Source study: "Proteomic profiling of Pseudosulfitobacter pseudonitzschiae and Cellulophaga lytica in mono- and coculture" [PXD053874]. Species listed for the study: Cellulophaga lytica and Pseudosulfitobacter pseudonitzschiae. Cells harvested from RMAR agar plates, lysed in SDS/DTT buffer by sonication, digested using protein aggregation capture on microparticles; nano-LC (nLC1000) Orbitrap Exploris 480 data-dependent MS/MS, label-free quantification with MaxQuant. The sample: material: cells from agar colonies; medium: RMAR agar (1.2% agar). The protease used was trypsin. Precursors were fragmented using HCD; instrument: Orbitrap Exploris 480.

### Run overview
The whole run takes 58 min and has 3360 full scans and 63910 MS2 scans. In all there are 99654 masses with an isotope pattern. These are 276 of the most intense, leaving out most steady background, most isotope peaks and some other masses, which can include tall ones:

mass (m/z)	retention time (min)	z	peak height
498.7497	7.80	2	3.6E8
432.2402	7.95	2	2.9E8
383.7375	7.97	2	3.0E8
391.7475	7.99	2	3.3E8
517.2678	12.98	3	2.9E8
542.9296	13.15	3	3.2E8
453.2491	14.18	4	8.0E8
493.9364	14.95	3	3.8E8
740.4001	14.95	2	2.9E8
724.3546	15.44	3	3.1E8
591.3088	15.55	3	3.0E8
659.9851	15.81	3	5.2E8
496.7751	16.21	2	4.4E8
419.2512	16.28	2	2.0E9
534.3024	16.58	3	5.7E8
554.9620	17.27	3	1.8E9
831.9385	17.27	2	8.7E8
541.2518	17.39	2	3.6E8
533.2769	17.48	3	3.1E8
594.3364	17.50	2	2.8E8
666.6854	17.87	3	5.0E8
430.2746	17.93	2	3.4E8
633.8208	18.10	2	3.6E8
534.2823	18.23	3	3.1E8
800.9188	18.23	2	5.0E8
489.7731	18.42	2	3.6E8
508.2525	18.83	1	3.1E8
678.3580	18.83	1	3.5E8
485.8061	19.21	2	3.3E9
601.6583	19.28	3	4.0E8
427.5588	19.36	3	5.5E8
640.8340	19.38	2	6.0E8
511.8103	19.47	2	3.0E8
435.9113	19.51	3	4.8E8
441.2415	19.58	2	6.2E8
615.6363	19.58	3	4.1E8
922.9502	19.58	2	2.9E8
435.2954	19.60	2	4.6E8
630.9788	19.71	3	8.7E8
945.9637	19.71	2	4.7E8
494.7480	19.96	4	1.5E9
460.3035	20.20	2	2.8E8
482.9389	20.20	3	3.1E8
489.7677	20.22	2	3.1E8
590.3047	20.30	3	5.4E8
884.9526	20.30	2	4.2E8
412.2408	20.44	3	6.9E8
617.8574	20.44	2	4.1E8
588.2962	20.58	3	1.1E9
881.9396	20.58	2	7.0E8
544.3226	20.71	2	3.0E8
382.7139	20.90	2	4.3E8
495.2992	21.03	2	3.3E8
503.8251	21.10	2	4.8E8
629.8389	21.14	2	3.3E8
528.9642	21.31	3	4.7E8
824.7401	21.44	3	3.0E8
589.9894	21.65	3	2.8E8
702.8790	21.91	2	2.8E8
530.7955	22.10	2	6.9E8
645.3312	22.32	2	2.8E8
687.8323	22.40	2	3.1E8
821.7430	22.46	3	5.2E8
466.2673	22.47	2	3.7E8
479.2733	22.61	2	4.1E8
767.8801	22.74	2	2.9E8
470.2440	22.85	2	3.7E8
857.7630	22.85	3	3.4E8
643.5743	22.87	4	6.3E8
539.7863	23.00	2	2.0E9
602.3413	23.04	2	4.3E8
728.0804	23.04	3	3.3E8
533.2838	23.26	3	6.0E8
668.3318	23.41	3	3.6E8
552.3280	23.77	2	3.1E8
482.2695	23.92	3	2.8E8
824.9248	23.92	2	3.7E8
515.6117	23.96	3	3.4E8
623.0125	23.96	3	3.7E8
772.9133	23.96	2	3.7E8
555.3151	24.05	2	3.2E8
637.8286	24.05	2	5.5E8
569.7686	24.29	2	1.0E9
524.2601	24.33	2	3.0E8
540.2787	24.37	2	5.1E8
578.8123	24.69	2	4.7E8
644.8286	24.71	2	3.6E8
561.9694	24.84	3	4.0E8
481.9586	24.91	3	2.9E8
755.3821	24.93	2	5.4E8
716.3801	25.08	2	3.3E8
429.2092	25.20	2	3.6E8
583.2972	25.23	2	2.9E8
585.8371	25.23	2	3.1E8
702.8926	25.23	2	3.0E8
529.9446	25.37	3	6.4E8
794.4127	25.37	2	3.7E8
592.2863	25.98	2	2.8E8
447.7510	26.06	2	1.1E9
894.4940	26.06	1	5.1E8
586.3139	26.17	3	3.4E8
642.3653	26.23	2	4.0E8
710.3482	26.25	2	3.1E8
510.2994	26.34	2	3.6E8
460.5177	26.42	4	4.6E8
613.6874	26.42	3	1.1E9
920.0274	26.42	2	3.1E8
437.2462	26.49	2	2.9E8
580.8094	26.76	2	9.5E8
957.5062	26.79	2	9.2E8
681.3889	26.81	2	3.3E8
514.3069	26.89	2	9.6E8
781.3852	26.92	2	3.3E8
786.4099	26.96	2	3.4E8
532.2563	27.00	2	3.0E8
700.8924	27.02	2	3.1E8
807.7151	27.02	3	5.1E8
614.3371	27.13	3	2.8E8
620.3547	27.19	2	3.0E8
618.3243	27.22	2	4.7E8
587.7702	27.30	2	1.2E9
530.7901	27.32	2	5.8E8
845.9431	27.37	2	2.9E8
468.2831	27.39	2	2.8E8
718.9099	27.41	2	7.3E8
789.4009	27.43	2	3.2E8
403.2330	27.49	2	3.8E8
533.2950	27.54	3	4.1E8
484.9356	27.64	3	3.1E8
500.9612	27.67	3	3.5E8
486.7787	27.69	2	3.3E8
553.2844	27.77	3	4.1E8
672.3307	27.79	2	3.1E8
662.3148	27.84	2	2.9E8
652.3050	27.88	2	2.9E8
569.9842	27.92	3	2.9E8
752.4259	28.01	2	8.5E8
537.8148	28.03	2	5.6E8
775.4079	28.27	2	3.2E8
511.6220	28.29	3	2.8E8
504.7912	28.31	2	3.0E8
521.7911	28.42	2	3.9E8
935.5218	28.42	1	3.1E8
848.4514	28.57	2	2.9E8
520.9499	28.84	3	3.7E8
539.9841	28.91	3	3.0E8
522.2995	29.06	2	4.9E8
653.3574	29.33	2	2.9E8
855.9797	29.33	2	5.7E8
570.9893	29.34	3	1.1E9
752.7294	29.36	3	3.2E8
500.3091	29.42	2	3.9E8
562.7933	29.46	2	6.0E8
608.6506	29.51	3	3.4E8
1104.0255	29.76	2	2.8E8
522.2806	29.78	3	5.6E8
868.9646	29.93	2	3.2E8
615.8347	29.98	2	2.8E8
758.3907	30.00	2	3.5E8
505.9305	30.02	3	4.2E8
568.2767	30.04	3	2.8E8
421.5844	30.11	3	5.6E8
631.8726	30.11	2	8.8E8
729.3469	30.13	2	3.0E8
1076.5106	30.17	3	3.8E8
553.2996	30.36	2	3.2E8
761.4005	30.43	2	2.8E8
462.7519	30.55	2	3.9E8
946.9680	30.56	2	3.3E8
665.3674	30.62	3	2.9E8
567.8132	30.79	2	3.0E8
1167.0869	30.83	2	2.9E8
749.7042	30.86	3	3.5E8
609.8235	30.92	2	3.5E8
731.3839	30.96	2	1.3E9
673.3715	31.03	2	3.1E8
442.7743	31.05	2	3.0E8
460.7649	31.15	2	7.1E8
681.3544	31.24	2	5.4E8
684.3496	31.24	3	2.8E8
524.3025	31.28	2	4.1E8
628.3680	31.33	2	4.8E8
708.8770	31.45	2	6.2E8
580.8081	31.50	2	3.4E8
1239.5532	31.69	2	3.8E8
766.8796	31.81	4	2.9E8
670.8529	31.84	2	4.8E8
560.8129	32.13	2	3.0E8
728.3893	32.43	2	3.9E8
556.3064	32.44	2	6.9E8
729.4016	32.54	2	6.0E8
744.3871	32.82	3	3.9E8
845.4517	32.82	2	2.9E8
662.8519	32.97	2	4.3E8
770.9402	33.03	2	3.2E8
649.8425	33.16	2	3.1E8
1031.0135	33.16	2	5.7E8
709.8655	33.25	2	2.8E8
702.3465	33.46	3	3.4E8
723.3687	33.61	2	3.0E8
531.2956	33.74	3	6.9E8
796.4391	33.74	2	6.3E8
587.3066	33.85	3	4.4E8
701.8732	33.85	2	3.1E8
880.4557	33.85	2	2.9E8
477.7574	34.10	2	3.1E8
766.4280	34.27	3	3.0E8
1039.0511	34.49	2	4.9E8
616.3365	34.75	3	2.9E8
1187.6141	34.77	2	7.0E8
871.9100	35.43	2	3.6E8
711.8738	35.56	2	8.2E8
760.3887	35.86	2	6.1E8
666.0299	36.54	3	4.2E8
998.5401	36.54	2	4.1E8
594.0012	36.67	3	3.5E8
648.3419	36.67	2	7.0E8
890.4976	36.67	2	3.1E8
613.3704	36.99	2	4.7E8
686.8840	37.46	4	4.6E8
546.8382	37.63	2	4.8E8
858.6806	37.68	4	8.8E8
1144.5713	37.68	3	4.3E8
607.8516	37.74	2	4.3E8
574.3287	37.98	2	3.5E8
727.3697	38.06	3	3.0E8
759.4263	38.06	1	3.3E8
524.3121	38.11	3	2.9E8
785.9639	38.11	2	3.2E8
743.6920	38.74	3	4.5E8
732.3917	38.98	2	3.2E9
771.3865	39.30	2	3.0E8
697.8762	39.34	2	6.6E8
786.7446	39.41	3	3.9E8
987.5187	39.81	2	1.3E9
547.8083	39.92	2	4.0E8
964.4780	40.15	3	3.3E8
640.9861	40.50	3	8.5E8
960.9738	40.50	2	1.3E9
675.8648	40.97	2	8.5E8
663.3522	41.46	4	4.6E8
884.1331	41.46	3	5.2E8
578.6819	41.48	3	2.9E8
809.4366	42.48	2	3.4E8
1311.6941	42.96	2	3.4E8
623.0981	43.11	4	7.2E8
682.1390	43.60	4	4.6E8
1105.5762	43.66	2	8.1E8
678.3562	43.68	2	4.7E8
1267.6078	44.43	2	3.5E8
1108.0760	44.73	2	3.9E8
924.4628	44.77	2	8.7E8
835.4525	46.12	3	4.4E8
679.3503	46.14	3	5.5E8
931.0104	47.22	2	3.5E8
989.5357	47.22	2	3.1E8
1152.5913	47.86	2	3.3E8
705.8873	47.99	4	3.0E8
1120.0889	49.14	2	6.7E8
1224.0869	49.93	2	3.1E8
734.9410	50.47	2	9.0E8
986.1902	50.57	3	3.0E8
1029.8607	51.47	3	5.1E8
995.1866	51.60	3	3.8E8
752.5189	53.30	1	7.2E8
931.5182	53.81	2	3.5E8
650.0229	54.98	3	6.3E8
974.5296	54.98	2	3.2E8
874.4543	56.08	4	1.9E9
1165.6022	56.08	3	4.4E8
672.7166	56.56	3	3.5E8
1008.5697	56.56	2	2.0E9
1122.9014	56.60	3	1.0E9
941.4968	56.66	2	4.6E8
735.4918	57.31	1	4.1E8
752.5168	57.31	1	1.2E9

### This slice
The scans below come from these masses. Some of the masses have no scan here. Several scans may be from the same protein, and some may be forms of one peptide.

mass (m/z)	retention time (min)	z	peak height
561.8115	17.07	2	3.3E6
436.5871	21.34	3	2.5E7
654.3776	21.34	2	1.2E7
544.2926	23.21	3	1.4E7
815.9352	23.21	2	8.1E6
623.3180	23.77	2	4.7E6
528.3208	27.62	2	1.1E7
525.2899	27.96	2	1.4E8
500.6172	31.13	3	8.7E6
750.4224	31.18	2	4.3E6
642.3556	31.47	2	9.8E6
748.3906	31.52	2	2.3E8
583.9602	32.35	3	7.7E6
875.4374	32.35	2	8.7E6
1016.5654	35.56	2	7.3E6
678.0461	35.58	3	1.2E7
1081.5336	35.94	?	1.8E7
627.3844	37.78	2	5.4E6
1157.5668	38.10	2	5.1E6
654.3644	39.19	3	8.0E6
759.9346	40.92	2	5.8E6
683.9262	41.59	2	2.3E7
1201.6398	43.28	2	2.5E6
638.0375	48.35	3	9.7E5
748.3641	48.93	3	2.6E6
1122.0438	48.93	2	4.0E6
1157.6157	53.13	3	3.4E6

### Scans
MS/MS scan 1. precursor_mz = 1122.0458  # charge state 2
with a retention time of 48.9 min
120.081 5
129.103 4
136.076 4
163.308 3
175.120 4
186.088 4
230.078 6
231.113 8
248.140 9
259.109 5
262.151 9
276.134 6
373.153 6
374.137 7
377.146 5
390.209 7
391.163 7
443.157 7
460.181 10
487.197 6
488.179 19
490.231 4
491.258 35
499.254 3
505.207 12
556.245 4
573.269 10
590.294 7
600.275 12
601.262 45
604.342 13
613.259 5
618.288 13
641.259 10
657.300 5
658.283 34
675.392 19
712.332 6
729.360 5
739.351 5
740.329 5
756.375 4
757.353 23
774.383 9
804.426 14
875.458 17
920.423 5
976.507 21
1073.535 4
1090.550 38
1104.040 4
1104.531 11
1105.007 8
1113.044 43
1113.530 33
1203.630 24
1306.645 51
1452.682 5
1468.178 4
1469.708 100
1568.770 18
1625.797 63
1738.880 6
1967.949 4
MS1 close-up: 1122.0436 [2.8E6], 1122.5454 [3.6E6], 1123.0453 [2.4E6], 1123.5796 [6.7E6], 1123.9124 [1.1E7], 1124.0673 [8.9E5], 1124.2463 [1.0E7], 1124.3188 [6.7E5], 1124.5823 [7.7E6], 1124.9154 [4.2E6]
Proposed peptide: QFDNLGVYCLNTAEAITQSR (0.90)
Marked peaks: y1 +R (175.120), y2 +S (262.151), y3 +Q (390.209), y4 +T (491.258), y5 +I (604.342), y7 +EA (804.426), y8 +A (875.458), y9 +T (976.507), y10 +N (1090.550), y11 +L (1203.630), y12 +C (1306.645), y13 +Y (1469.708), y14 +V (1568.770), y15 +G (1625.797), y16 +L (1738.880), y18 +DN (1967.949), b2 +QF (276.134), b3 +D (391.163), b4 +N (505.207), b5 +L (618.288), b7 +GV (774.383), y13-NH3 (1452.682), b2-NH3 (259.109), b3-H2O (373.153), b3-NH3 (374.137), b4-H2O (487.197), b4-NH3 (488.179), b5-H2O (600.275), b5-NH3 (601.262), b6-H2O (657.300), b6-NH3 (658.283), b7-H2O (756.375), b7-NH3 (757.353), b8-NH3 (920.423), a2 (248.140), a5 (590.294), prec-H2O(2+) (1113.044), prec-NH3(2+) (1113.530), DN internal (230.078), FDN internal (377.146), FDNL internal (490.231), immonium F (120.081), immonium Y (136.076)

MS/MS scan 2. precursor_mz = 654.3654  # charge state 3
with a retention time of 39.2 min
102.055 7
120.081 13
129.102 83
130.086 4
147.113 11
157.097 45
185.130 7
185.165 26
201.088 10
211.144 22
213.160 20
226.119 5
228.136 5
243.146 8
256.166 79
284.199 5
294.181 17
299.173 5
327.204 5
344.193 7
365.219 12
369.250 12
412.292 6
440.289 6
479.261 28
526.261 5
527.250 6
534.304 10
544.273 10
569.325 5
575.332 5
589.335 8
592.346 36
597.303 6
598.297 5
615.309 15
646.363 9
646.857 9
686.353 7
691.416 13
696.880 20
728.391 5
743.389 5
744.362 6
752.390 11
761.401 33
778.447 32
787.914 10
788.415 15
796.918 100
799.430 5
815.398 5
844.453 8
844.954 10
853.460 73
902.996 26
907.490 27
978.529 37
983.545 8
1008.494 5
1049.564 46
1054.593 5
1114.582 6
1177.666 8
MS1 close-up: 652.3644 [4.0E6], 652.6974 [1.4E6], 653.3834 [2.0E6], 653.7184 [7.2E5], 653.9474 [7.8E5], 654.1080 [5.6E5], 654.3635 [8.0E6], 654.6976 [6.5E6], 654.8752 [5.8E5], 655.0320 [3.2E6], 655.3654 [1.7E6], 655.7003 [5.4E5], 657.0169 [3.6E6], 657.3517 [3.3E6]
Proposed peptide: GVVLAETNKAAESVINAFK (0.99)
Marked peaks: y1 +K (147.113), y2 +F (294.181), y3 +A (365.219), y4 +N (479.261), y5 +I (592.346), y6 +V (691.416), y7 +S (778.447), y8 +E (907.490), y9 +A (978.529), y10 +A (1049.564), y11 +K (1177.666), y11(2+) (589.335), y12(2+) +N (646.363), y13(2+) +T (696.880), y14(2+) +E (761.401), y15(2+) +A (796.918), y16(2+) +L (853.460), y17(2+) +V (902.996), b2 +GV (157.097), b3 +V (256.166), b4 +L (369.250), b5 +A (440.289), b6 +E (569.325), b10 (983.545), b11 +A (1054.593), y1-NH3 (130.086), y14-H2O(2+) (752.390), y15-H2O(2+) (787.914), y16-H2O(2+) (844.453), y16-NH3(2+) (844.954), a2 (129.102), a5 (412.292), LA internal (185.130), VL-CO internal (185.165), AE internal (201.088), VL internal (213.160), IN internal (228.136), NK internal (243.146), VLA internal (284.199), INA internal (299.173), VIN internal (327.204), TNK internal (344.193), immonium E (102.055), immonium F (120.081), y15-H2O(2+) M+1 (788.415)

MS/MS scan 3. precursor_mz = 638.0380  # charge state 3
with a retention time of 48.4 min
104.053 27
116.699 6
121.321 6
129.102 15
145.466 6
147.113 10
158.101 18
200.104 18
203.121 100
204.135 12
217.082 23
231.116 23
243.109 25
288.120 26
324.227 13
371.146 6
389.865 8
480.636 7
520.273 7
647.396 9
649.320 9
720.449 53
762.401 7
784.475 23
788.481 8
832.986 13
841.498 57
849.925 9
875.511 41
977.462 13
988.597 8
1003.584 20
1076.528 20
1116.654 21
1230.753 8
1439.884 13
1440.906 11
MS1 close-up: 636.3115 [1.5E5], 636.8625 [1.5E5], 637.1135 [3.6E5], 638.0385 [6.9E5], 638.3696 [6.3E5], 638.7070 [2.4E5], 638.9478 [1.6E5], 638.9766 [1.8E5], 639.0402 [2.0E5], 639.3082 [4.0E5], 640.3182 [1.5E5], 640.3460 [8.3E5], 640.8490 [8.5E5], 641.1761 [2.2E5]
Proposed peptide: MVNGAPLIIKLLESTQGK (0.99)
Marked peaks: y1 +K (147.113), y2 +G (204.135), y5 +STQ (520.273), y6 +E (649.320), y7 +L (762.401), y9 +KL (1003.584), y10 +I (1116.654), y13 +PLI (1439.884), y13(2+) (720.449), y15(2+) +GA (784.475), y16(2+) +N (841.498), b2 +MV (231.116), y1-H2O (129.102), y16-NH3(2+) (832.986), a2 (203.121), ES internal (217.082), NGA internal (243.109), PLI internal (324.227), immonium M (104.053)

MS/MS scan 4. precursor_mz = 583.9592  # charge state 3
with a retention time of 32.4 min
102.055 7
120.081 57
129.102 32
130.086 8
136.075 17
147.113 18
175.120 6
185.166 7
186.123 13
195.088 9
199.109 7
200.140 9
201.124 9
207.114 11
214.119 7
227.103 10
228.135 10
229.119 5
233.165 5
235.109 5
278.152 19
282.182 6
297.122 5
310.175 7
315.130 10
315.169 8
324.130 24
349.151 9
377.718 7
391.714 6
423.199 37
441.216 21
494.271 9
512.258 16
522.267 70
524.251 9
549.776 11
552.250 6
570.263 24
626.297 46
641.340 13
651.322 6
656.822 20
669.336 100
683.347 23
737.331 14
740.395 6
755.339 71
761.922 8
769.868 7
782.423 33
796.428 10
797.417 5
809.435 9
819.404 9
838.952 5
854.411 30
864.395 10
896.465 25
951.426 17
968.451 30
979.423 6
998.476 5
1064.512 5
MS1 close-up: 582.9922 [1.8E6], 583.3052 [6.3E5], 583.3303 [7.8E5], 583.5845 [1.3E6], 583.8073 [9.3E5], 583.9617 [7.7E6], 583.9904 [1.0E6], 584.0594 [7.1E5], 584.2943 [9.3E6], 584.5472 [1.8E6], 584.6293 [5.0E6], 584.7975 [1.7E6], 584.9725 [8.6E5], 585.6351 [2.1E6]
Proposed peptide: GHEVVFLNVENAYMK (0.99)
Marked peaks: y1 +K (147.113), y2 +M (278.152), y3 +Y (441.216), y4 +A (512.258), y5 +N (626.297), y6 +E (755.339), y7 +V (854.411), y8 +N (968.451), b2 +GH (195.088), b3 +E (324.130), b4 +V (423.199), b5 +V (522.267), b6 +F (669.336), b7 +L (782.423), b7(2+) (391.714), b8 +N (896.465), y1-H2O (129.102), y1-NH3 (130.086), y6-H2O (737.331), y8-NH3 (951.426), y9-NH3 (1064.512), b6-H2O (651.322), a5 (494.271), a6 (641.340), NV-CO internal (186.123), LN-CO internal (200.140), EV-CO internal (201.124), AY-CO internal (207.114), NV internal (214.119), LN internal (228.135), EV internal (229.119), AY internal (235.109), ENA-H2O internal (297.122), ENA internal (315.130), NAY internal (349.151), immonium E (102.055), immonium F (120.081), immonium Y (136.075)

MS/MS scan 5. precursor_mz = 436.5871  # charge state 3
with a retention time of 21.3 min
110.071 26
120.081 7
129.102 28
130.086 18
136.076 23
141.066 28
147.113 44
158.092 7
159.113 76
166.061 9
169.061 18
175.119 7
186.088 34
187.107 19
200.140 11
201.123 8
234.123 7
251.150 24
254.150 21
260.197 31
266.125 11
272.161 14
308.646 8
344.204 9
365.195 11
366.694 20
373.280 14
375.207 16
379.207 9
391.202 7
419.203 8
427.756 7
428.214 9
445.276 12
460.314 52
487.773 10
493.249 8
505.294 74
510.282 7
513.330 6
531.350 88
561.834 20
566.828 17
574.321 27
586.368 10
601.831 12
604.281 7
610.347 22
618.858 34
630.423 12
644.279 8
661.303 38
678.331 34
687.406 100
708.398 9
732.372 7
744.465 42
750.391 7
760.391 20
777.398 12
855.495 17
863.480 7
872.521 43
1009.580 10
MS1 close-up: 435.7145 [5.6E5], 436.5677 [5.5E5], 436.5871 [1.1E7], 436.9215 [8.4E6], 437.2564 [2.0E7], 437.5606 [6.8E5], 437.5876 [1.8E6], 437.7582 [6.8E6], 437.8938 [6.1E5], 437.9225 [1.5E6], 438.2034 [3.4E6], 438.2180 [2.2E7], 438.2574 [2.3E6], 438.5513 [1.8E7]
Proposed peptide: ANIHQGGVASLIK (0.99)
Marked peaks: y1 +K (147.113), y2 +I (260.197), y3 +L (373.280), y4 +S (460.314), y5 +A (531.350), y6 +V (630.423), y8 +GG (744.465), y9 +Q (872.521), y10 +H (1009.580), y10(2+) (505.294), y11(2+) +I (561.834), y12(2+) +N (618.858), b2 +AN (186.088), b7 (678.331), b8 +V (777.398), y1-H2O (129.102), y1-NH3 (130.086), y9-NH3 (855.495), y9-H2O(2+) (427.756), y12-NH3(2+) (610.347), b2-NH3 (169.061), b4-NH3 (419.203), b6-NH3 (604.281), b7-NH3 (661.303), a2 (158.092), SL internal (201.123), IH internal (251.150), ASL-H2O internal (254.150), HQ internal (266.125), ASL internal (272.161), NIH internal (365.195), IHQ internal (379.207), NIHQ internal (493.249), immonium H (110.071)

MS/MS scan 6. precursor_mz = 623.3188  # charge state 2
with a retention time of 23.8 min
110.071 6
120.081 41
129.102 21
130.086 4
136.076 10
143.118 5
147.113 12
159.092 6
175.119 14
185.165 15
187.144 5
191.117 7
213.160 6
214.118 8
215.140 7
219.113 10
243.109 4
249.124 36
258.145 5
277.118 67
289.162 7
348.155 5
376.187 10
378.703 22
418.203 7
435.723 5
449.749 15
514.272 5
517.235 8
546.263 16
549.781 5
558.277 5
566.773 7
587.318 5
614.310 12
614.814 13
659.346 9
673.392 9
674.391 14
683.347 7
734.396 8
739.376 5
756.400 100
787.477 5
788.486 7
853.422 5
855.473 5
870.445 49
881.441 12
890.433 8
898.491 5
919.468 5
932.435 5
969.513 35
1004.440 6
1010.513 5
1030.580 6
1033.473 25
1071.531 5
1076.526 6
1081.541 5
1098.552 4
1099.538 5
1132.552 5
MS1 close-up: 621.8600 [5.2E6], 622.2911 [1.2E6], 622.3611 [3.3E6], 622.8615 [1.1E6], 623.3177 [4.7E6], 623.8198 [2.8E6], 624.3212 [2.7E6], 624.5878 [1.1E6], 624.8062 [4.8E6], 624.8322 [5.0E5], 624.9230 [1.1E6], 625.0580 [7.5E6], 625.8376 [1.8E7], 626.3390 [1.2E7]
Proposed peptide: FEVNPIQENR (0.99)
Marked peaks: y1 +R (175.119), y2 +N (289.162), y3 +E (418.203), y4 +Q (546.263), y5 +I (659.346), y6 +P (756.400), y6(2+) (378.703), y7 +N (870.445), y7(2+) (435.723), y8 +V (969.513), y9 +E (1098.552), y9(2+) (549.781), b2 +FE (277.118), b3 +V (376.187), y6-NH3 (739.376), y7-NH3 (853.422), b6-NH3 (683.347), a2 (249.124), prec-H2O(2+) (614.310), VN internal (214.118), immonium F (120.081), prec-H2O(2+) M+1 (614.814)

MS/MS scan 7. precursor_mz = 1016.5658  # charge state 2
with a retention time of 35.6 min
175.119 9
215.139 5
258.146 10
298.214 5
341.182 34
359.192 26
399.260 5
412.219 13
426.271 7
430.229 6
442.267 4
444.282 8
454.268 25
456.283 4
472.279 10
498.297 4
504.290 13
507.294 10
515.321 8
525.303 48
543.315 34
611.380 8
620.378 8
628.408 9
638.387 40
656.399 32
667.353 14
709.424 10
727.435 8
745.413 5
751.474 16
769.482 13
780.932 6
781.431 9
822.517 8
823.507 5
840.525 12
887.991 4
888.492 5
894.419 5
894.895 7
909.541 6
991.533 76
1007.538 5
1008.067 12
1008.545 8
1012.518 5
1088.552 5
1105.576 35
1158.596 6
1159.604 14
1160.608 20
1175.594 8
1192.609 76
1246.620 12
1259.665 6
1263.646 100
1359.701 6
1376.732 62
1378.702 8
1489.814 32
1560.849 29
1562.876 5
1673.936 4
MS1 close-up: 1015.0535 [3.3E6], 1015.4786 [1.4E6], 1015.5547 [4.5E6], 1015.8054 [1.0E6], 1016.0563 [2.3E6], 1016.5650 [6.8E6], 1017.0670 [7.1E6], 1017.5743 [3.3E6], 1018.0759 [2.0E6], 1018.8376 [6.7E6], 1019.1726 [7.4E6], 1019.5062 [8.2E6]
Proposed peptide: SGLTIALLASNPNLYSNKR (0.99)
Marked peaks: y1 +R (175.119), y4 +SNK (504.290), y5 +Y (667.353), y8 +PNL (991.533), y9 +N (1105.576), y10 +S (1192.609), y11 +A (1263.646), y12 +L (1376.732), y13 +L (1489.814), y13(2+) (745.413), y14 +A (1560.849), y14(2+) (780.932), y15 +I (1673.936), y16(2+) +T (887.991), b3 +SGL (258.146), b4 +T (359.192), b5 +I (472.279), b6 +A (543.315), b7 +L (656.399), b8 +L (769.482), b9 +A (840.525), y9-NH3 (1088.552), y11-NH3 (1246.620), y12-NH3 (1359.701), b4-H2O (341.182), b5-H2O (454.268), b6-H2O (525.303), b7-H2O (638.387), b8-H2O (751.474), b9-H2O (822.517), b10-H2O (909.541), a5 (444.282), a6 (515.321), a7 (628.408), LT internal (215.139), IAL internal (298.214), LTIA internal (399.260), y14(2+) M+1 (781.431), y16(2+) M+1 (888.492)

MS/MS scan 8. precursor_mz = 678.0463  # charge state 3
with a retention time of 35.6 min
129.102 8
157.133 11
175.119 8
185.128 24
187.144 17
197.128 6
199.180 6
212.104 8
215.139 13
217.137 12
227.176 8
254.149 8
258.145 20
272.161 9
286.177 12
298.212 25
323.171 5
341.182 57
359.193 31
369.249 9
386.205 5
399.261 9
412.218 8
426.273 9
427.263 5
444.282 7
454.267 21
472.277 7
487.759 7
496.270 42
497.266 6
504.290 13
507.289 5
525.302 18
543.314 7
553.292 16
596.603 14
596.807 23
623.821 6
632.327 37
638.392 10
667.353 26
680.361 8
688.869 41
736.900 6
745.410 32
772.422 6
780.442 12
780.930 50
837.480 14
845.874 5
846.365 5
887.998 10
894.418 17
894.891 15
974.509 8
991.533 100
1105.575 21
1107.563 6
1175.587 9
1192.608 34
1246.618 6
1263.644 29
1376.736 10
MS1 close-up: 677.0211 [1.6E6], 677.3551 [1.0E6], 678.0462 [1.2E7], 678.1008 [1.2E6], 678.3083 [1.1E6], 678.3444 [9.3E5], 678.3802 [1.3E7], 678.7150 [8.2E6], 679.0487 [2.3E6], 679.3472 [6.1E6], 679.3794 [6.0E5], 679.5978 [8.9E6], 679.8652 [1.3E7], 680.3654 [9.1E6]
The same neutral mass as scan 7, in a different charge state and at about the same time. The peaks in common include that scan's y8, y9, y10, y11, y12, y13(2+), y14(2+) and y16(2+).
Proposed peptide: SGLTIALLASNPNLYSNKR (0.99)
Marked peaks: y1 +R (175.119), y4 +SNK (504.290), y5 +Y (667.353), y6 +L (780.442), y8 +PN (991.533), y8(2+) (496.270), y9 +N (1105.575), y9(2+) (553.292), y10 +S (1192.608), y10(2+) (596.807), y11 +A (1263.644), y11(2+) (632.327), y12 +L (1376.736), y12(2+) (688.869), y13(2+) +L (745.410), y14(2+) +A (780.930), y16(2+) +TI (887.998), b3 +SGL (258.145), b4 +T (359.193), b5 +I (472.277), b6 +A (543.314), y8-NH3 (974.509), y8-NH3(2+) (487.759), y10-NH3 (1175.587), y11-NH3 (1246.618), y12-NH3(2+) (680.361), y13-NH3(2+) (736.900), y14-NH3(2+) (772.422), b4-H2O (341.182), b5-H2O (454.267), b6-H2O (525.302), b7-H2O (638.392), a5 (444.282), IA-CO internal (157.133), IA internal (185.128), LT-CO internal (187.144), LT-H2O internal (197.128), LL-CO internal (199.180), NP internal (212.104), LT internal (215.139), LL internal (227.176), GLT-H2O internal (254.149), GLT internal (272.161), TIA internal (286.177), IAL internal (298.212), ALLA internal (369.249), LASN internal (386.205), LTIA internal (399.261)

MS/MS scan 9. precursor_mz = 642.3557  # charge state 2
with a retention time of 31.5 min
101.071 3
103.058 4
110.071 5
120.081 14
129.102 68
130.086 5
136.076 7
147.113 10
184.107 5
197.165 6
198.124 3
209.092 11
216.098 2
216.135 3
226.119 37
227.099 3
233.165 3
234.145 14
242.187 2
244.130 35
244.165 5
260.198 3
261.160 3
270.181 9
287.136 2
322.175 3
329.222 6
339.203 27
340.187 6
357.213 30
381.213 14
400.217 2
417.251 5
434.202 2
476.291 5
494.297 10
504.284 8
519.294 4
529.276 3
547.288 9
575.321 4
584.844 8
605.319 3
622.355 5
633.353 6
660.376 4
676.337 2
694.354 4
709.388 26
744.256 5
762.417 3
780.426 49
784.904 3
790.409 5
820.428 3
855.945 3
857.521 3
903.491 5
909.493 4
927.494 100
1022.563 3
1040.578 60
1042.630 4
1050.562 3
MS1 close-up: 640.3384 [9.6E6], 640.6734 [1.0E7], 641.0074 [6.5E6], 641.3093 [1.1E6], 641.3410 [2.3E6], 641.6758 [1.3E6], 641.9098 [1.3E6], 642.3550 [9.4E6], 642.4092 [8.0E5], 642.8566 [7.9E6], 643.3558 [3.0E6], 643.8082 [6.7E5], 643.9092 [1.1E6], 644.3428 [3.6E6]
Proposed peptide: DKLFASQLFSK (0.99)
Marked peaks: y1 +K (147.113), y2 +S (234.145), y3 +F (381.213), y4 +L (494.297), y5 +Q (622.355), y6 +S (709.388), y7 +A (780.426), y8 +F (927.494), y9 +L (1040.578), y10(2+) +K (584.844), b2 +DK (244.130), b3 +L (357.213), b4 +F (504.284), b5 +A (575.321), b7 +SQ (790.409), b8 +L (903.491), b9 +F (1050.562), y1-H2O (129.102), y1-NH3 (130.086), y4-H2O (476.291), y7-H2O (762.417), y9-H2O (1022.563), b2-H2O (226.119), b3-H2O (339.203), b3-NH3 (340.187), a2 (216.135), a3 (329.222), prec-H2O(2+) (633.353), SQ internal (216.098), LF-CO internal (233.165), KL internal (242.187), LF internal (261.160), ASQ internal (287.136), ASQL internal (400.217), FASQ internal (434.202), immonium Q (101.071), immonium F (120.081)

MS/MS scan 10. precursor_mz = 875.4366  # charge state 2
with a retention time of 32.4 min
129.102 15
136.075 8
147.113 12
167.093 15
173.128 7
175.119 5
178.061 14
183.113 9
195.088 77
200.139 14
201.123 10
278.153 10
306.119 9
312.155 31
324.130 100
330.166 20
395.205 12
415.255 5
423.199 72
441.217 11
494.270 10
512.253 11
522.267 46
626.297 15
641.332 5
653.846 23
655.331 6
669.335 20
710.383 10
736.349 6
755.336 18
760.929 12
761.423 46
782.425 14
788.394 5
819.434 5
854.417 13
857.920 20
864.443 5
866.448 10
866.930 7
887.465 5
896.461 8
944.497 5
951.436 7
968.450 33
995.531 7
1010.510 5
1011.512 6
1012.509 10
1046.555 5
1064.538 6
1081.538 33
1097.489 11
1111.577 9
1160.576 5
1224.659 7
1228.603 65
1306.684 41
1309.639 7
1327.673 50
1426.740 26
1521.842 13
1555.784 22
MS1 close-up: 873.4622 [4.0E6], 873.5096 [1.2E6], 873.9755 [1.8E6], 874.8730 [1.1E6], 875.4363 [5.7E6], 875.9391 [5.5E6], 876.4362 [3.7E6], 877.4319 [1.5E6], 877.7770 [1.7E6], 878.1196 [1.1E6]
Same neutral mass as scan 4, in a different charge state and at about the same time. Shared peaks include that scan's b8, y1, y2, y3, y4, y5, y6 and y8.
Proposed peptide: GHEVVFLNVENAYMK (0.99)
Marked peaks: y1 +K (147.113), y2 +M (278.153), y3 +Y (441.217), y4 +A (512.253), y5 +N (626.297), y6 +E (755.336), y8 +NV (968.450), y9 +L (1081.538), y10 +F (1228.603), y11 +V (1327.673), y12 +V (1426.740), y13 +E (1555.784), b2 +GH (195.088), b3 +E (324.130), b4 +V (423.199), b5 +V (522.267), b6 +F (669.335), b7 +L (782.425), b8 +N (896.461), b9 +V (995.531), b12(2+) +ENA (655.331), y1-H2O (129.102), b3-H2O (306.119), a2 (167.093), a4 (395.205), a5 (494.270), prec-NH3(2+) (866.930), immonium Y (136.075)

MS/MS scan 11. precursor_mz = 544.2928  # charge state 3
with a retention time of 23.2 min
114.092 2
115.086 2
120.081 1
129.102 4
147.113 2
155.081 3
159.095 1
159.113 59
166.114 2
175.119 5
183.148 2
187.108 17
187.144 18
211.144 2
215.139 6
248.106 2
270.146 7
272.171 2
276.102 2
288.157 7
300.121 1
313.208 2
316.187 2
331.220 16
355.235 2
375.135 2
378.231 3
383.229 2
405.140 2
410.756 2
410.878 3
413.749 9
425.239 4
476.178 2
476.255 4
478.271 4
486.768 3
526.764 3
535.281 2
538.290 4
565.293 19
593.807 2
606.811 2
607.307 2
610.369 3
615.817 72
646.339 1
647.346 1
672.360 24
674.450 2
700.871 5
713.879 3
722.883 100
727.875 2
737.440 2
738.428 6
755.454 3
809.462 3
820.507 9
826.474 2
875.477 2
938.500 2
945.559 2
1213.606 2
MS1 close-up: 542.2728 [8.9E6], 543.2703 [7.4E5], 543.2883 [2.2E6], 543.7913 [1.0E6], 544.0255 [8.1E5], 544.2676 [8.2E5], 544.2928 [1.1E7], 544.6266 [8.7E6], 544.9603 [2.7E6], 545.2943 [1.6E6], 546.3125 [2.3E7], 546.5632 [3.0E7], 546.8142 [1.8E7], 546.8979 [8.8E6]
Proposed peptide: SVTITC[+71.0371]EAPLVDRR (0.90)
Marked peaks: y1 +R (175.119), y2 +R (331.220), y2(2+) (166.114), y6 (755.454), y6(2+) (378.231), y7(2+) +A (413.749), y8(2+) +E (478.271), y9(2+) +C[+71.0371] (565.293), y10(2+) +T (615.817), y11(2+) +I (672.360), y12(2+) +T (722.883), b2 +SV (187.108), b3 +T (288.157), y2-H2O (313.208), y6-H2O (737.440), y6-NH3 (738.428), y7-NH3 (809.462), y8-NH3 (938.500), y10-NH3 (1213.606), y10-H2O(2+) (606.811), y10-NH3(2+) (607.307), y12-H2O(2+) (713.879), b3-H2O (270.146), b4-H2O (383.229), a2 (159.113), prec-H2O(3+) (538.290), PL-CO internal (183.148), TI-CO internal (187.144), PL internal (211.144), TI internal (215.139), TC[+71.0371]-CO internal (248.106), TC[+71.0371] internal (276.102), TIT internal (316.187), C[+71.0371]EA internal (375.135), PLVD internal (425.239)

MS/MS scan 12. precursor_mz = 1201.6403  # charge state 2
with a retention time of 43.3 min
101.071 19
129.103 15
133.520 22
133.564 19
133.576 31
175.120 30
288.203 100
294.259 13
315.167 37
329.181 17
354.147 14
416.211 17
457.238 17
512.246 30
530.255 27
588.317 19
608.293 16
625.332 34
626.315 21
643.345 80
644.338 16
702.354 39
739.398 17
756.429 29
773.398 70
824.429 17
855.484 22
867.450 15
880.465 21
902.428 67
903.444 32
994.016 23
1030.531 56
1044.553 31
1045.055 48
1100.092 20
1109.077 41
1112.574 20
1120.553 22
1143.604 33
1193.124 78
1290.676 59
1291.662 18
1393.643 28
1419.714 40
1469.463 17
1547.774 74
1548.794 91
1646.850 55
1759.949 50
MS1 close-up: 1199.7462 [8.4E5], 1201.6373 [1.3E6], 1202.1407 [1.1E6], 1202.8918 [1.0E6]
Proposed peptide: SVQTNILVQEFIKEANGQDIR (0.99)
Marked peaks: y1 +R (175.120), y2 +I (288.203), y5 +GQD (588.317), y6 +N (702.354), y7 +A (773.398), y8 +E (902.428), y9 +K (1030.531), y10 +I (1143.604), y11 +F (1290.676), y12 +E (1419.714), y13 +Q (1547.774), y14 +V (1646.850), y15 +L (1759.949), y15(2+) (880.465), y17(2+) +NI (994.016), y18(2+) +T (1044.553), b3 +SVQ (315.167), b4 +T (416.211), b5 +N (530.255), b6 +I (643.345), b7 +L (756.429), b8 +V (855.484), b10 +QE (1112.574), y19-NH3(2+) (1100.092), b5-H2O (512.246), b6-H2O (625.332), b6-NH3 (626.315), b7-NH3 (739.398), prec-NH3(2+) (1193.124), VQT internal (329.181), QTNI internal (457.238), immonium Q (101.071), y18(2+) M+1 (1045.055)

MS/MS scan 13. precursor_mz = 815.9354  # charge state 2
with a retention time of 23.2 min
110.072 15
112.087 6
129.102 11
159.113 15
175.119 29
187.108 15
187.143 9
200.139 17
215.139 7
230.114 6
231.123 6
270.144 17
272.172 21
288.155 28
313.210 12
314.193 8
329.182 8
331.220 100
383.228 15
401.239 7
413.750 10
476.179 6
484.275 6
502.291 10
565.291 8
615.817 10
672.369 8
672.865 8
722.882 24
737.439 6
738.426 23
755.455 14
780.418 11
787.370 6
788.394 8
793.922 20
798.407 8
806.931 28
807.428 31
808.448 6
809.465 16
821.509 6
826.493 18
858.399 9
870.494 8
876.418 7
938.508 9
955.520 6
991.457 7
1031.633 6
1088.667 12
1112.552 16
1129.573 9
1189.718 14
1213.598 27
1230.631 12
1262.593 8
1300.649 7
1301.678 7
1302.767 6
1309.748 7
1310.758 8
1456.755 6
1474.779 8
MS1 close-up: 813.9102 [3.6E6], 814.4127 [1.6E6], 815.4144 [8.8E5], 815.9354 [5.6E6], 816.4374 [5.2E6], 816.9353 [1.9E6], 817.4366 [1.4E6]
The same neutral mass as scan 11, at another charge and at about the same time. Recurring here: that scan's y1, y2, y6, y7(2+), y9(2+), y10(2+), y11(2+) and y12(2+).
Proposed peptide: SVTITC[+71.0371]EAPLVDRR (0.90)
Marked peaks: y1 +R (175.119), y2 +R (331.220), y6 (755.455), y7 +A (826.493), y7(2+) (413.750), y8 +E (955.520), y9 +C[+71.0371] (1129.573), y9(2+) (565.291), y10 +T (1230.631), y10(2+) (615.817), y11(2+) +I (672.369), y12(2+) +T (722.882), b2 +SV (187.108), b3 +T (288.155), b4 +I (401.239), b5 +T (502.291), b8 +C[+71.0371]EA (876.418), b12 (1300.649), b13 +R (1456.755), y2-H2O (313.210), y2-NH3 (314.193), y6-H2O (737.439), y6-NH3 (738.426), y7-NH3 (809.465), y8-NH3 (938.508), y9-NH3 (1112.552), y10-NH3 (1213.598), b3-H2O (270.144), b4-H2O (383.228), b5-H2O (484.275), b7-H2O (787.370), b8-H2O (858.399), a2 (159.113), prec-H2O(2+) (806.931), prec-NH3(2+) (807.428), TI-CO internal (187.143), TI internal (215.139), TC[+71.0371]EA internal (476.179), immonium R-NH3 (112.087), y11(2+) M+1 (672.865)

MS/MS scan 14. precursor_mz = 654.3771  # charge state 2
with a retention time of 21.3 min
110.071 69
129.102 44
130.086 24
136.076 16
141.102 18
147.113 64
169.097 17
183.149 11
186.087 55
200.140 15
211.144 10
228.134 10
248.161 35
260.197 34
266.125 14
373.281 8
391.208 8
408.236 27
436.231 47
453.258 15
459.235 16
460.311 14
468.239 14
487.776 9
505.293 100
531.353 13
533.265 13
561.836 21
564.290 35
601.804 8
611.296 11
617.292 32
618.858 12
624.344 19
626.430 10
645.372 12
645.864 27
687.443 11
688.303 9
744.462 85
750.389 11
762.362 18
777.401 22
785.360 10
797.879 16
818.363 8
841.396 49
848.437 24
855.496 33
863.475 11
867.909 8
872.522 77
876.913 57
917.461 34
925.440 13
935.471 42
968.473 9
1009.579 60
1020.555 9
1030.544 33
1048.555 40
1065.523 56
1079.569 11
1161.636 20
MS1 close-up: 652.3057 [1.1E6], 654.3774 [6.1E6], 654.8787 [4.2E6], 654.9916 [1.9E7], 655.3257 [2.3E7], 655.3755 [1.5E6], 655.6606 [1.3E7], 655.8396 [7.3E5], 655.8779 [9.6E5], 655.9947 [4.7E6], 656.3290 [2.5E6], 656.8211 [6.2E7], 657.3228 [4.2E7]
The same neutral mass as scan 5, in a different charge state and at about the same time. The peaks in common include scan 5's y4, y5, y8, y9, y10, y10(2+), y11(2+) and y12(2+).
Proposed peptide: ANIHQGGVASLIK (0.99)
Marked peaks: y1 +K (147.113), y2 +I (260.197), y3 +L (373.281), y4 +S (460.311), y5 +A (531.353), y7 +GV (687.443), y8 +G (744.462), y9 +Q (872.522), y10 +H (1009.579), y10(2+) (505.293), y11(2+) +I (561.836), y12(2+) +N (618.858), b2 +AN (186.087), b4 +IH (436.231), b5 +Q (564.290), b8 +GGV (777.401), b9 +A (848.437), b10 +S (935.471), b10(2+) (468.239), b11 +L (1048.555), b12 +I (1161.636), y1-H2O (129.102), y1-NH3 (130.086), y9-NH3 (855.496), b10-H2O (917.461), b10-H2O(2+) (459.235), b11-H2O (1030.544), a4 (408.236), a11 (1020.555), prec-H2O(2+) (645.372), prec-NH3(2+) (645.864), NI-CO internal (200.140), NI internal (228.134), HQ internal (266.125), immonium H (110.071)

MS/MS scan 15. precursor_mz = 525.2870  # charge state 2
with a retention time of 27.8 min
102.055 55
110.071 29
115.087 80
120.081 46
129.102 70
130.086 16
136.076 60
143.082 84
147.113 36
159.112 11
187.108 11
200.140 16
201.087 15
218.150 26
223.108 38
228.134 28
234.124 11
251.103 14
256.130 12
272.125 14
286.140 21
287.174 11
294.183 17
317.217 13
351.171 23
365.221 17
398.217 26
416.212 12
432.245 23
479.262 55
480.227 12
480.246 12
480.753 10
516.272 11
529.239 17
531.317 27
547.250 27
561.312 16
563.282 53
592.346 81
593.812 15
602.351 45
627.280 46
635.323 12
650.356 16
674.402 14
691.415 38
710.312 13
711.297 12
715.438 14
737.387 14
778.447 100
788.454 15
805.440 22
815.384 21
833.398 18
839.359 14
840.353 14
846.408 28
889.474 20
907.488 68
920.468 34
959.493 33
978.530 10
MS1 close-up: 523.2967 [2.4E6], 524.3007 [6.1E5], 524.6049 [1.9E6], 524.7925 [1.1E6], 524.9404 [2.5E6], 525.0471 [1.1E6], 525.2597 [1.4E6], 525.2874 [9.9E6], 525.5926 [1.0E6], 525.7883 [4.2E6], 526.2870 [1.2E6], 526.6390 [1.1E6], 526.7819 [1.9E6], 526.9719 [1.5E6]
Against scan 2, the neutral mass is about 911.51 Da lighter. The peaks in common include that scan's y2, y3, y4, y5, y6, y7, y8 and y9. Moved by the same mass: scan 2's b11 to 143.082 (b2 here).
Proposed peptide: AAESVINAFK (0.99)
Marked peaks: y1 +K (147.113), y2 +F (294.183), y3 +A (365.221), y4 +N (479.262), y5 +I (592.346), y6 +V (691.415), y7 +S (778.447), y8 +E (907.488), y9 +A (978.530), b2 +AA (143.082), b3 +E (272.125), y1-H2O (129.102), y1-NH3 (130.086), y8-H2O (889.474), a2 (115.087), immonium E (102.055), immonium F (120.081)

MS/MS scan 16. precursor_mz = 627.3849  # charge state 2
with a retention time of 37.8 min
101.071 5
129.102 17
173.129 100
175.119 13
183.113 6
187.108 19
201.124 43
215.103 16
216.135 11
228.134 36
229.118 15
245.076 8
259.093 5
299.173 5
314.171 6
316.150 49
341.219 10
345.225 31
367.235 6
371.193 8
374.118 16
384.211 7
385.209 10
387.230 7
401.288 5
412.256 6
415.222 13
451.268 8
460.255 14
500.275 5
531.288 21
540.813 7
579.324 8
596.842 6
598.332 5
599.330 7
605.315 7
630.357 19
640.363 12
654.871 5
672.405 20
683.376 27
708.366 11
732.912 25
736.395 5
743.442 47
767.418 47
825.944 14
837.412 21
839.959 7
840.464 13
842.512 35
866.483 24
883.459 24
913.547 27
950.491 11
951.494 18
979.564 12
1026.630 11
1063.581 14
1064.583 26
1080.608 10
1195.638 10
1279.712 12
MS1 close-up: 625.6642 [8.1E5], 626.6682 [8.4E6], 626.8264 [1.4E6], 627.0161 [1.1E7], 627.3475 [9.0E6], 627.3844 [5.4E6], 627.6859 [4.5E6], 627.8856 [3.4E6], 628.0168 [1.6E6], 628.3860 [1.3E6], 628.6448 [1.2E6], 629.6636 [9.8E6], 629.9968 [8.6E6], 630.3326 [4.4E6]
Proposed peptide: LNLAVAGVDIIR (0.99)
Marked peaks: y1 +R (175.119), y3 +II (401.288), y6 +GVD (672.405), y7 +A (743.442), y8 +V (842.512), y9 +A (913.547), y10 +L (1026.630), b2 +LN (228.134), b3 +L (341.219), b4 +A (412.256)

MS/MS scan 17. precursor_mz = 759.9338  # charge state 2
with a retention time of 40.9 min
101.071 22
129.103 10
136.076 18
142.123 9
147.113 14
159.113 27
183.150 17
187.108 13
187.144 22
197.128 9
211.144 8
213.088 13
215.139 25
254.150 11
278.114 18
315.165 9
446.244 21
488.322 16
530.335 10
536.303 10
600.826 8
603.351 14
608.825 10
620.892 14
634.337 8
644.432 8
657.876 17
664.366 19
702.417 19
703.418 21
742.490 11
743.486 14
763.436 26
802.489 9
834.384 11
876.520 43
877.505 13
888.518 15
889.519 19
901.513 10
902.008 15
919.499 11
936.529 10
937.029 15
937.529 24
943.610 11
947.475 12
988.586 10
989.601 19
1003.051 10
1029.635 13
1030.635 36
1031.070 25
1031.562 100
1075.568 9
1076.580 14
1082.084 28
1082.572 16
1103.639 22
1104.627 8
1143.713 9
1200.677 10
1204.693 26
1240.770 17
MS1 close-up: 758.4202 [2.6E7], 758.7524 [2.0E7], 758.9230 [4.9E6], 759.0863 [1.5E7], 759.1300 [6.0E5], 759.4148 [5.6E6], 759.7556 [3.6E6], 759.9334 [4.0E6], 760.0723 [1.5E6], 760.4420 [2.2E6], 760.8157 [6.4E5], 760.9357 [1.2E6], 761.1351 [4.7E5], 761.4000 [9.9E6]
Against scan 12, the neutral mass is about 883.41 Da lighter. The peaks in common include that scan's b3. Shifted by that mass: scan 12's y9 to 147.113 (y1 here), y12 to 536.303 (y4 here), y13 to 664.366 (y5 here), y14 to 763.436 (y6 here), y15 to 876.520 (y7 here).
Proposed peptide: SVQTNILVQEFIK (0.99)
Marked peaks: y1 +K (147.113), y4 +EFI (536.303), y5 +Q (664.366), y6 +V (763.436), y7 +L (876.520), y8 +I (989.601), y9 +N (1103.639), y10 +T (1204.693), b2 +SV (187.108), b3 +Q (315.165), y1-H2O (129.103), y11-H2O(2+) (657.876), a2 (159.113), immonium Q (101.071)

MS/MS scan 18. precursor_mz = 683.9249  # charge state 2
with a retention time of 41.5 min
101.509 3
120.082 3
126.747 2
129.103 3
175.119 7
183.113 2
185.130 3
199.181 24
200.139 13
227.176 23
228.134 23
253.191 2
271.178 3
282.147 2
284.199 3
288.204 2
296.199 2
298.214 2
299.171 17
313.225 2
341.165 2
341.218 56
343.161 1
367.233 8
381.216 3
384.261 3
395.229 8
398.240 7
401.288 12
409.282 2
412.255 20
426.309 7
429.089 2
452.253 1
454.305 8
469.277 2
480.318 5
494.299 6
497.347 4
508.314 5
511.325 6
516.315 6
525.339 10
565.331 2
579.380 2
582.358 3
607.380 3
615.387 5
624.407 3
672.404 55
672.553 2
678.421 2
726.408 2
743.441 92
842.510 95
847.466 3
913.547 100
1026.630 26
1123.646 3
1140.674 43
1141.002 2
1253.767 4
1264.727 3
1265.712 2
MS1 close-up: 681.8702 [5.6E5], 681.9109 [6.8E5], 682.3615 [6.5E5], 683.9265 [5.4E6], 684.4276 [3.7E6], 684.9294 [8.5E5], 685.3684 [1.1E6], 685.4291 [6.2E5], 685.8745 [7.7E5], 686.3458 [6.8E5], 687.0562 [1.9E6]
Compared with scan 16, the neutral mass is about 113.08 Da heavier. Recurring here: scan 16's y1, y3, y6, y7, y8, y9 and y10. Moved by the same mass: that scan's b2 to 341.218 (b3 here), b3 to 454.305 (b4 here), b4 to 525.339 (b5 here).
Proposed peptide: ILNLAVAGVDIIR (0.99)
Marked peaks: y1 +R (175.119), y2 +I (288.204), y3 +I (401.288), y4 +D (516.315), y5 +V (615.387), y6 +G (672.404), y7 +A (743.441), y8 +V (842.510), y9 +A (913.547), y10 +L (1026.630), y11 +N (1140.674), y12 +L (1253.767), b2 +IL (227.176), b3 +N (341.218), b4 +L (454.305), b5 +A (525.339), b6 +V (624.407), y2-NH3 (271.178), y3-NH3 (384.261), y7-NH3 (726.408), y11-NH3 (1123.646), b5-NH3 (508.314), b6-NH3 (607.380), b7-NH3 (678.421), a2 (199.181), a3 (313.225), a4 (426.309), a5 (497.347), LA internal (185.130), LN-CO internal (200.139), LN internal (228.134), LAV internal (284.199), NLA internal (299.171), AGVD internal (343.161), NLAV internal (398.240), LNLA internal (412.255)

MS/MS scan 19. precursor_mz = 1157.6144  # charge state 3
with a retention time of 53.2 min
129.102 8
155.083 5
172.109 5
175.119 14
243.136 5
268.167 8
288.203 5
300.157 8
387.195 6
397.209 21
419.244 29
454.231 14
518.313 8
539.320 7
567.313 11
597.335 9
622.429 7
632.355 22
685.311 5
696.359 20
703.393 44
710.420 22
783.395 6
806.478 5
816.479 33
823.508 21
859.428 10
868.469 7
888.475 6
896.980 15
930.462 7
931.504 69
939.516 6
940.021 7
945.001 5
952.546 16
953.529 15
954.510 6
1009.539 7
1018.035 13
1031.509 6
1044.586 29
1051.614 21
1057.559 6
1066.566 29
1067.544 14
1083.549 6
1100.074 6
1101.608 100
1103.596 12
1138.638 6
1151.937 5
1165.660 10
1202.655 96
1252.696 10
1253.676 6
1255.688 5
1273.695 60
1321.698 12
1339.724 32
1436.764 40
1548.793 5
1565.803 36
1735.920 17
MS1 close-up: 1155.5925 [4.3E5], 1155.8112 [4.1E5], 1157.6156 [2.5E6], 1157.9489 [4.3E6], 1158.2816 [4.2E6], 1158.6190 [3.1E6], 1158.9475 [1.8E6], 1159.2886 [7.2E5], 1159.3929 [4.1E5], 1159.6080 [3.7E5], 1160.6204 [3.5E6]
Proposed peptide: SNKGPLLLEVNSSPGLEGIEYATGLDIANVMIR (0.99)
Marked peaks: y1 +R (175.119), y2 +I (288.203), y3 +M (419.244), y4 +V (518.313), y5 +N (632.355), y6 +A (703.393), y7 +I (816.479), y8 +D (931.504), y9 +L (1044.586), y10 +G (1101.608), y11 +T (1202.655), y12 +A (1273.695), y14 +EY (1565.803), y14(2+) (783.395), y20(2+) (1066.566), b4 (387.195), b6 +PL (597.335), b7 +L (710.420), b8 +L (823.508), b9 +E (952.546), b10 +V (1051.614), b11 +N (1165.660), b12 +S (1252.696), b13 +S (1339.724), b14 +P (1436.764), b17 +GLE (1735.920), b17(2+) (868.469), b18(2+) +G (896.980), b19(2+) +I (953.529), b20(2+) +E (1018.035), y12-H2O (1255.688), y20-H2O(2+) (1057.559), b8-NH3 (806.478), b13-H2O (1321.698), b19-NH3(2+) (945.001), prec-NH3(3+) (1151.937), GP internal (155.083), LE internal (243.136), GPL internal (268.167), GLE internal (300.157), PGLE internal (397.209), PGLEG internal (454.231), PGLEGI internal (567.313)

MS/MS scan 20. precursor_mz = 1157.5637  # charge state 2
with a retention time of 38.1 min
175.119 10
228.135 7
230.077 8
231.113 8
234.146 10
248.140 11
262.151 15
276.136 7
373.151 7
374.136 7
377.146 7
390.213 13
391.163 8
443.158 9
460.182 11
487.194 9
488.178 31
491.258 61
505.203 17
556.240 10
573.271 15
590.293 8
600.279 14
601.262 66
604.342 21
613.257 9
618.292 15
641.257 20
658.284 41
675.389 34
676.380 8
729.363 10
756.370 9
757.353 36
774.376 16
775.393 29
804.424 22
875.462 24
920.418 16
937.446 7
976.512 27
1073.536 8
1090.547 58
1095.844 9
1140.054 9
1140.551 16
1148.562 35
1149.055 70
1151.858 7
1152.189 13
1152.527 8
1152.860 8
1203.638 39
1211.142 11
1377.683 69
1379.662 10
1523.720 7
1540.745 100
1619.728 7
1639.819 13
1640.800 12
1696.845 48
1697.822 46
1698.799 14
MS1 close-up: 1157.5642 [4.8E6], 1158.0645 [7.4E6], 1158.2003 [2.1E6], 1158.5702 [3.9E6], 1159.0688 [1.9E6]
Against scan 1, the neutral mass is about 71.04 Da heavier. The peaks in common include that scan's y3, y4, y5, y7, y8, y9, y10 and y11. Shifted by that mass: that scan's y12 to 1377.683, y13 to 1540.745, y14 to 1639.819, y15 to 1696.845.
Proposed peptide: QFDNLGVYC[+71.0371]LNTAEAITQSR (0.90)
Marked peaks: y1 +R (175.119), y2 +S (262.151), y3 +Q (390.213), y4 +T (491.258), y5 +I (604.342), y6 +A (675.389), y7 +E (804.424), y8 +A (875.462), y9 +T (976.512), y10 +N (1090.547), y11 +L (1203.638), y12 +C[+71.0371] (1377.683), y13 +Y (1540.745), y14 +V (1639.819), y15 +G (1696.845), b2 +QF (276.136), b3 +D (391.163), b4 +N (505.203), b5 +L (618.292), b7 +GV (774.376), b8 +Y (937.446), y10-NH3 (1073.536), y13-NH3 (1523.720), b3-H2O (373.151), b3-NH3 (374.136), b4-H2O (487.194), b4-NH3 (488.178), b5-H2O (600.279), b5-NH3 (601.262), b6-NH3 (658.284), b7-H2O (756.370), b7-NH3 (757.353), b8-NH3 (920.418), a2 (248.140), a5 (590.293), prec-H2O(2+) (1148.562), prec-NH3(2+) (1149.055), NL internal (228.135), DN internal (230.077), FDN internal (377.146)

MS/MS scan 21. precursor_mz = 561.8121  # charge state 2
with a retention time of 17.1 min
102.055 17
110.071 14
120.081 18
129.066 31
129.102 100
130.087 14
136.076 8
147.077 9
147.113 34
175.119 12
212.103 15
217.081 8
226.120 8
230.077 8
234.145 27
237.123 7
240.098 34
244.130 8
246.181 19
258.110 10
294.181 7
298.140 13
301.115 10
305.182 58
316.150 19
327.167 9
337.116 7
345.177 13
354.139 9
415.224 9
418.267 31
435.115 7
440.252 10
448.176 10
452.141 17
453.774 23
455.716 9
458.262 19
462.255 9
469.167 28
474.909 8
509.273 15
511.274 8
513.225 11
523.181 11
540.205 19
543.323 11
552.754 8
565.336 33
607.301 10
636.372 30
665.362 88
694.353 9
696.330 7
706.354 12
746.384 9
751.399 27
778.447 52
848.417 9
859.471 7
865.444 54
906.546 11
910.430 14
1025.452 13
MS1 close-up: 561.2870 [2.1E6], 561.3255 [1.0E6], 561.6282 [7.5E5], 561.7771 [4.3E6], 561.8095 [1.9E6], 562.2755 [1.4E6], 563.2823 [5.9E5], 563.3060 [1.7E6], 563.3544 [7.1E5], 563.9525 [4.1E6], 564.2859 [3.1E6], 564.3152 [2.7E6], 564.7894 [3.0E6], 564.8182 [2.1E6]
Proposed peptide: no confident match

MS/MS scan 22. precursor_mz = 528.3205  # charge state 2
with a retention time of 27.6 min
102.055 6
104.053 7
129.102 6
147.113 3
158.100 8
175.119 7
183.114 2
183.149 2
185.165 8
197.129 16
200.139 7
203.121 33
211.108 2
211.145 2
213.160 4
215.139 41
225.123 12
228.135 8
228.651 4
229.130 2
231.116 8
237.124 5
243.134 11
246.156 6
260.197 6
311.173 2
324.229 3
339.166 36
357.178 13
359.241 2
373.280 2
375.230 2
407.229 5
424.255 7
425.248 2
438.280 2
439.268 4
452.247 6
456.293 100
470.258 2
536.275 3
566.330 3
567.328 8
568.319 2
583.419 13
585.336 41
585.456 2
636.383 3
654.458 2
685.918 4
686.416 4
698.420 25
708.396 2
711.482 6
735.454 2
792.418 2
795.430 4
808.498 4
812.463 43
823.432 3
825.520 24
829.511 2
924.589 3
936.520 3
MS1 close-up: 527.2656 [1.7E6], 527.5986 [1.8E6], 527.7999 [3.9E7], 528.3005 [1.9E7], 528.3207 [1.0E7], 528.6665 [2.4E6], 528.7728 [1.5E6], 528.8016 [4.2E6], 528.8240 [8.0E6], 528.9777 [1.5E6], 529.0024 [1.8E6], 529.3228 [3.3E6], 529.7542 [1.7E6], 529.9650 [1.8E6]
Against scan 3, the neutral mass is about 856.47 Da lighter. The peaks in common include scan 3's b2 and y1. Shifted by that mass: that scan's y10 to 260.197 (y2 here), y13 to 583.419 (y5 here).
Proposed peptide: MVNGAPLIIK (0.99)
Marked peaks: y1 +K (147.113), y2 +I (260.197), y3 +I (373.280), y5 +PL (583.419), y6 +A (654.458), y7 +G (711.482), y8 +N (825.520), y9 +V (924.589), b2 +MV (231.116), y1-H2O (129.102), y8-NH3 (808.498), a2 (203.121), immonium M (104.053)
Apparently also in the isolation window: ELNLEPIAR/2 at m/z 527.80, with y1 (175.119), b2 (243.134), y2 (246.156), b3 (357.178), y3 (359.241), y4 (456.293), y5 (585.336), y6 (698.420), y7 (812.463)

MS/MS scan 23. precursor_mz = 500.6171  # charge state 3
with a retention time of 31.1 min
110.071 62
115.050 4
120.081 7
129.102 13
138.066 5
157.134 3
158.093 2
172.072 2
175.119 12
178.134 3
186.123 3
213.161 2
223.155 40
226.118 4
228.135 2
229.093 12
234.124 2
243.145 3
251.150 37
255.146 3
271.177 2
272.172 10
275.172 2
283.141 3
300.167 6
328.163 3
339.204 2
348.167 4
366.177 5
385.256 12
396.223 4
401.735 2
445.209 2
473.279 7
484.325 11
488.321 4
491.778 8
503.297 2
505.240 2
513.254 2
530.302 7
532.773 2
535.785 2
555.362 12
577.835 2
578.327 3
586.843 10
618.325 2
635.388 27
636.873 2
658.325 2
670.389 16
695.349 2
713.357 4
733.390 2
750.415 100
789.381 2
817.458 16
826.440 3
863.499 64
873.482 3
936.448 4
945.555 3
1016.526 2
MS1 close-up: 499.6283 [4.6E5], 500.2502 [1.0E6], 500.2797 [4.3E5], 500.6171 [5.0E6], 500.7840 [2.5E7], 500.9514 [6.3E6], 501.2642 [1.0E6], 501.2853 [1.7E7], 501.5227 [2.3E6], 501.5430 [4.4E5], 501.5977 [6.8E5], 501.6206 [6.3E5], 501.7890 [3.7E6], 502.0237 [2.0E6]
Proposed peptide: GGNVLNKFDAVIPR (0.99)
Marked peaks: y1 +R (175.119), y2 +P (272.172), y3 +I (385.256), y4 +V (484.325), y5 +A (555.362), y6 +D (670.389), y7 +F (817.458), y8 +K (945.555), y8(2+) (473.279), y9(2+) +N (530.302), y10(2+) +L (586.843), b2 +GG (115.050), b3 +N (229.093), b4 +V (328.163), b10 (1016.526), y1-NH3 (158.093), y2-NH3 (255.146), y10-H2O(2+) (577.835), y10-NH3(2+) (578.327), a4 (300.167), LNKF internal (503.297), NKFD internal (505.240), immonium F (120.081)

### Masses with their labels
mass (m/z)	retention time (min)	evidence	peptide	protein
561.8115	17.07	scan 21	unassigned	-
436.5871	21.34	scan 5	ANIHQGGVASLIK	Probable alpha-L-glutamate ligase (F0RFN3)
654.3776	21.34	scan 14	ANIHQGGVASLIK	Probable alpha-L-glutamate ligase (F0RFN3)
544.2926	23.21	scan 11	SVTITC[+71.0371]EAPLVDRR	Probable alpha-L-glutamate ligase (F0RFN3)
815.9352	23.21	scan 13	SVTITC[+71.0371]EAPLVDRR	Probable alpha-L-glutamate ligase (F0RFN3)
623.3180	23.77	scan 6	FEVNPIQENR	Probable alpha-L-glutamate ligase (F0RFN3)
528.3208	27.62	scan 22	MVNGAPLIIK	Probable alpha-L-glutamate ligase (F0RFN3)
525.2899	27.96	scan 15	AAESVINAFK	Probable alpha-L-glutamate ligase (F0RFN3)
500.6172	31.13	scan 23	GGNVLNKFDAVIPR	Probable alpha-L-glutamate ligase (F0RFN3)
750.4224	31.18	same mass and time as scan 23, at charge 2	GGNVLNKFDAVIPR	Probable alpha-L-glutamate ligase (F0RFN3)
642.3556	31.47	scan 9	DKLFASQLFSK	Probable alpha-L-glutamate ligase (F0RFN3)
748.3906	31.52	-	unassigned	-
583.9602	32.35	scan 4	GHEVVFLNVENAYMK	Probable alpha-L-glutamate ligase (F0RFN3)
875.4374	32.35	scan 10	GHEVVFLNVENAYMK	Probable alpha-L-glutamate ligase (F0RFN3)
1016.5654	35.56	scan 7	SGLTIALLASNPNLYSNKR	Probable alpha-L-glutamate ligase (F0RFN3)
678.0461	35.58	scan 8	SGLTIALLASNPNLYSNKR	Probable alpha-L-glutamate ligase (F0RFN3)
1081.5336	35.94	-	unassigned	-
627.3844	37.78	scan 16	LNLAVAGVDIIR	Probable alpha-L-glutamate ligase (F0RFN3)
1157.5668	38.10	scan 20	QFDNLGVYC[+71.0371]LNTAEAITQSR	Probable alpha-L-glutamate ligase (F0RFN3)
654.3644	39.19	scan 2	GVVLAETNKAAESVINAFK	Probable alpha-L-glutamate ligase (F0RFN3)
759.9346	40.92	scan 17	SVQTNILVQEFIK	Probable alpha-L-glutamate ligase (F0RFN3)
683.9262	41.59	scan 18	ILNLAVAGVDIIR	Probable alpha-L-glutamate ligase (F0RFN3)
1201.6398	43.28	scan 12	SVQTNILVQEFIKEANGQDIR	Probable alpha-L-glutamate ligase (F0RFN3)
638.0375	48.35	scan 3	MVNGAPLIIKLLESTQGK	Probable alpha-L-glutamate ligase (F0RFN3)
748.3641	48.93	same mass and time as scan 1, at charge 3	QFDNLGVYCLNTAEAITQSR	Probable alpha-L-glutamate ligase (F0RFN3)
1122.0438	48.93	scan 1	QFDNLGVYCLNTAEAITQSR	Probable alpha-L-glutamate ligase (F0RFN3)
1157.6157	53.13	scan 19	SNKGPLLLEVNSSPGLEGIEYATGLDIANVMIR	Probable alpha-L-glutamate ligase (F0RFN3)

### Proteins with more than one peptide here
- Scans 1, 2, 3, 4, 5, 6, 7, 8, 9, 10, 11, 12, 13, 14, 15, 16, 17, 18, 19, 20, 22 and 23: 17 peptides of Probable alpha-L-glutamate ligase (Celly_1153, F0RFN3). These scans cover residues 60-83, 166-184, 193-207, 219-232, 247-277, 300-357, 380-392 and 407-452 of its 463 residues.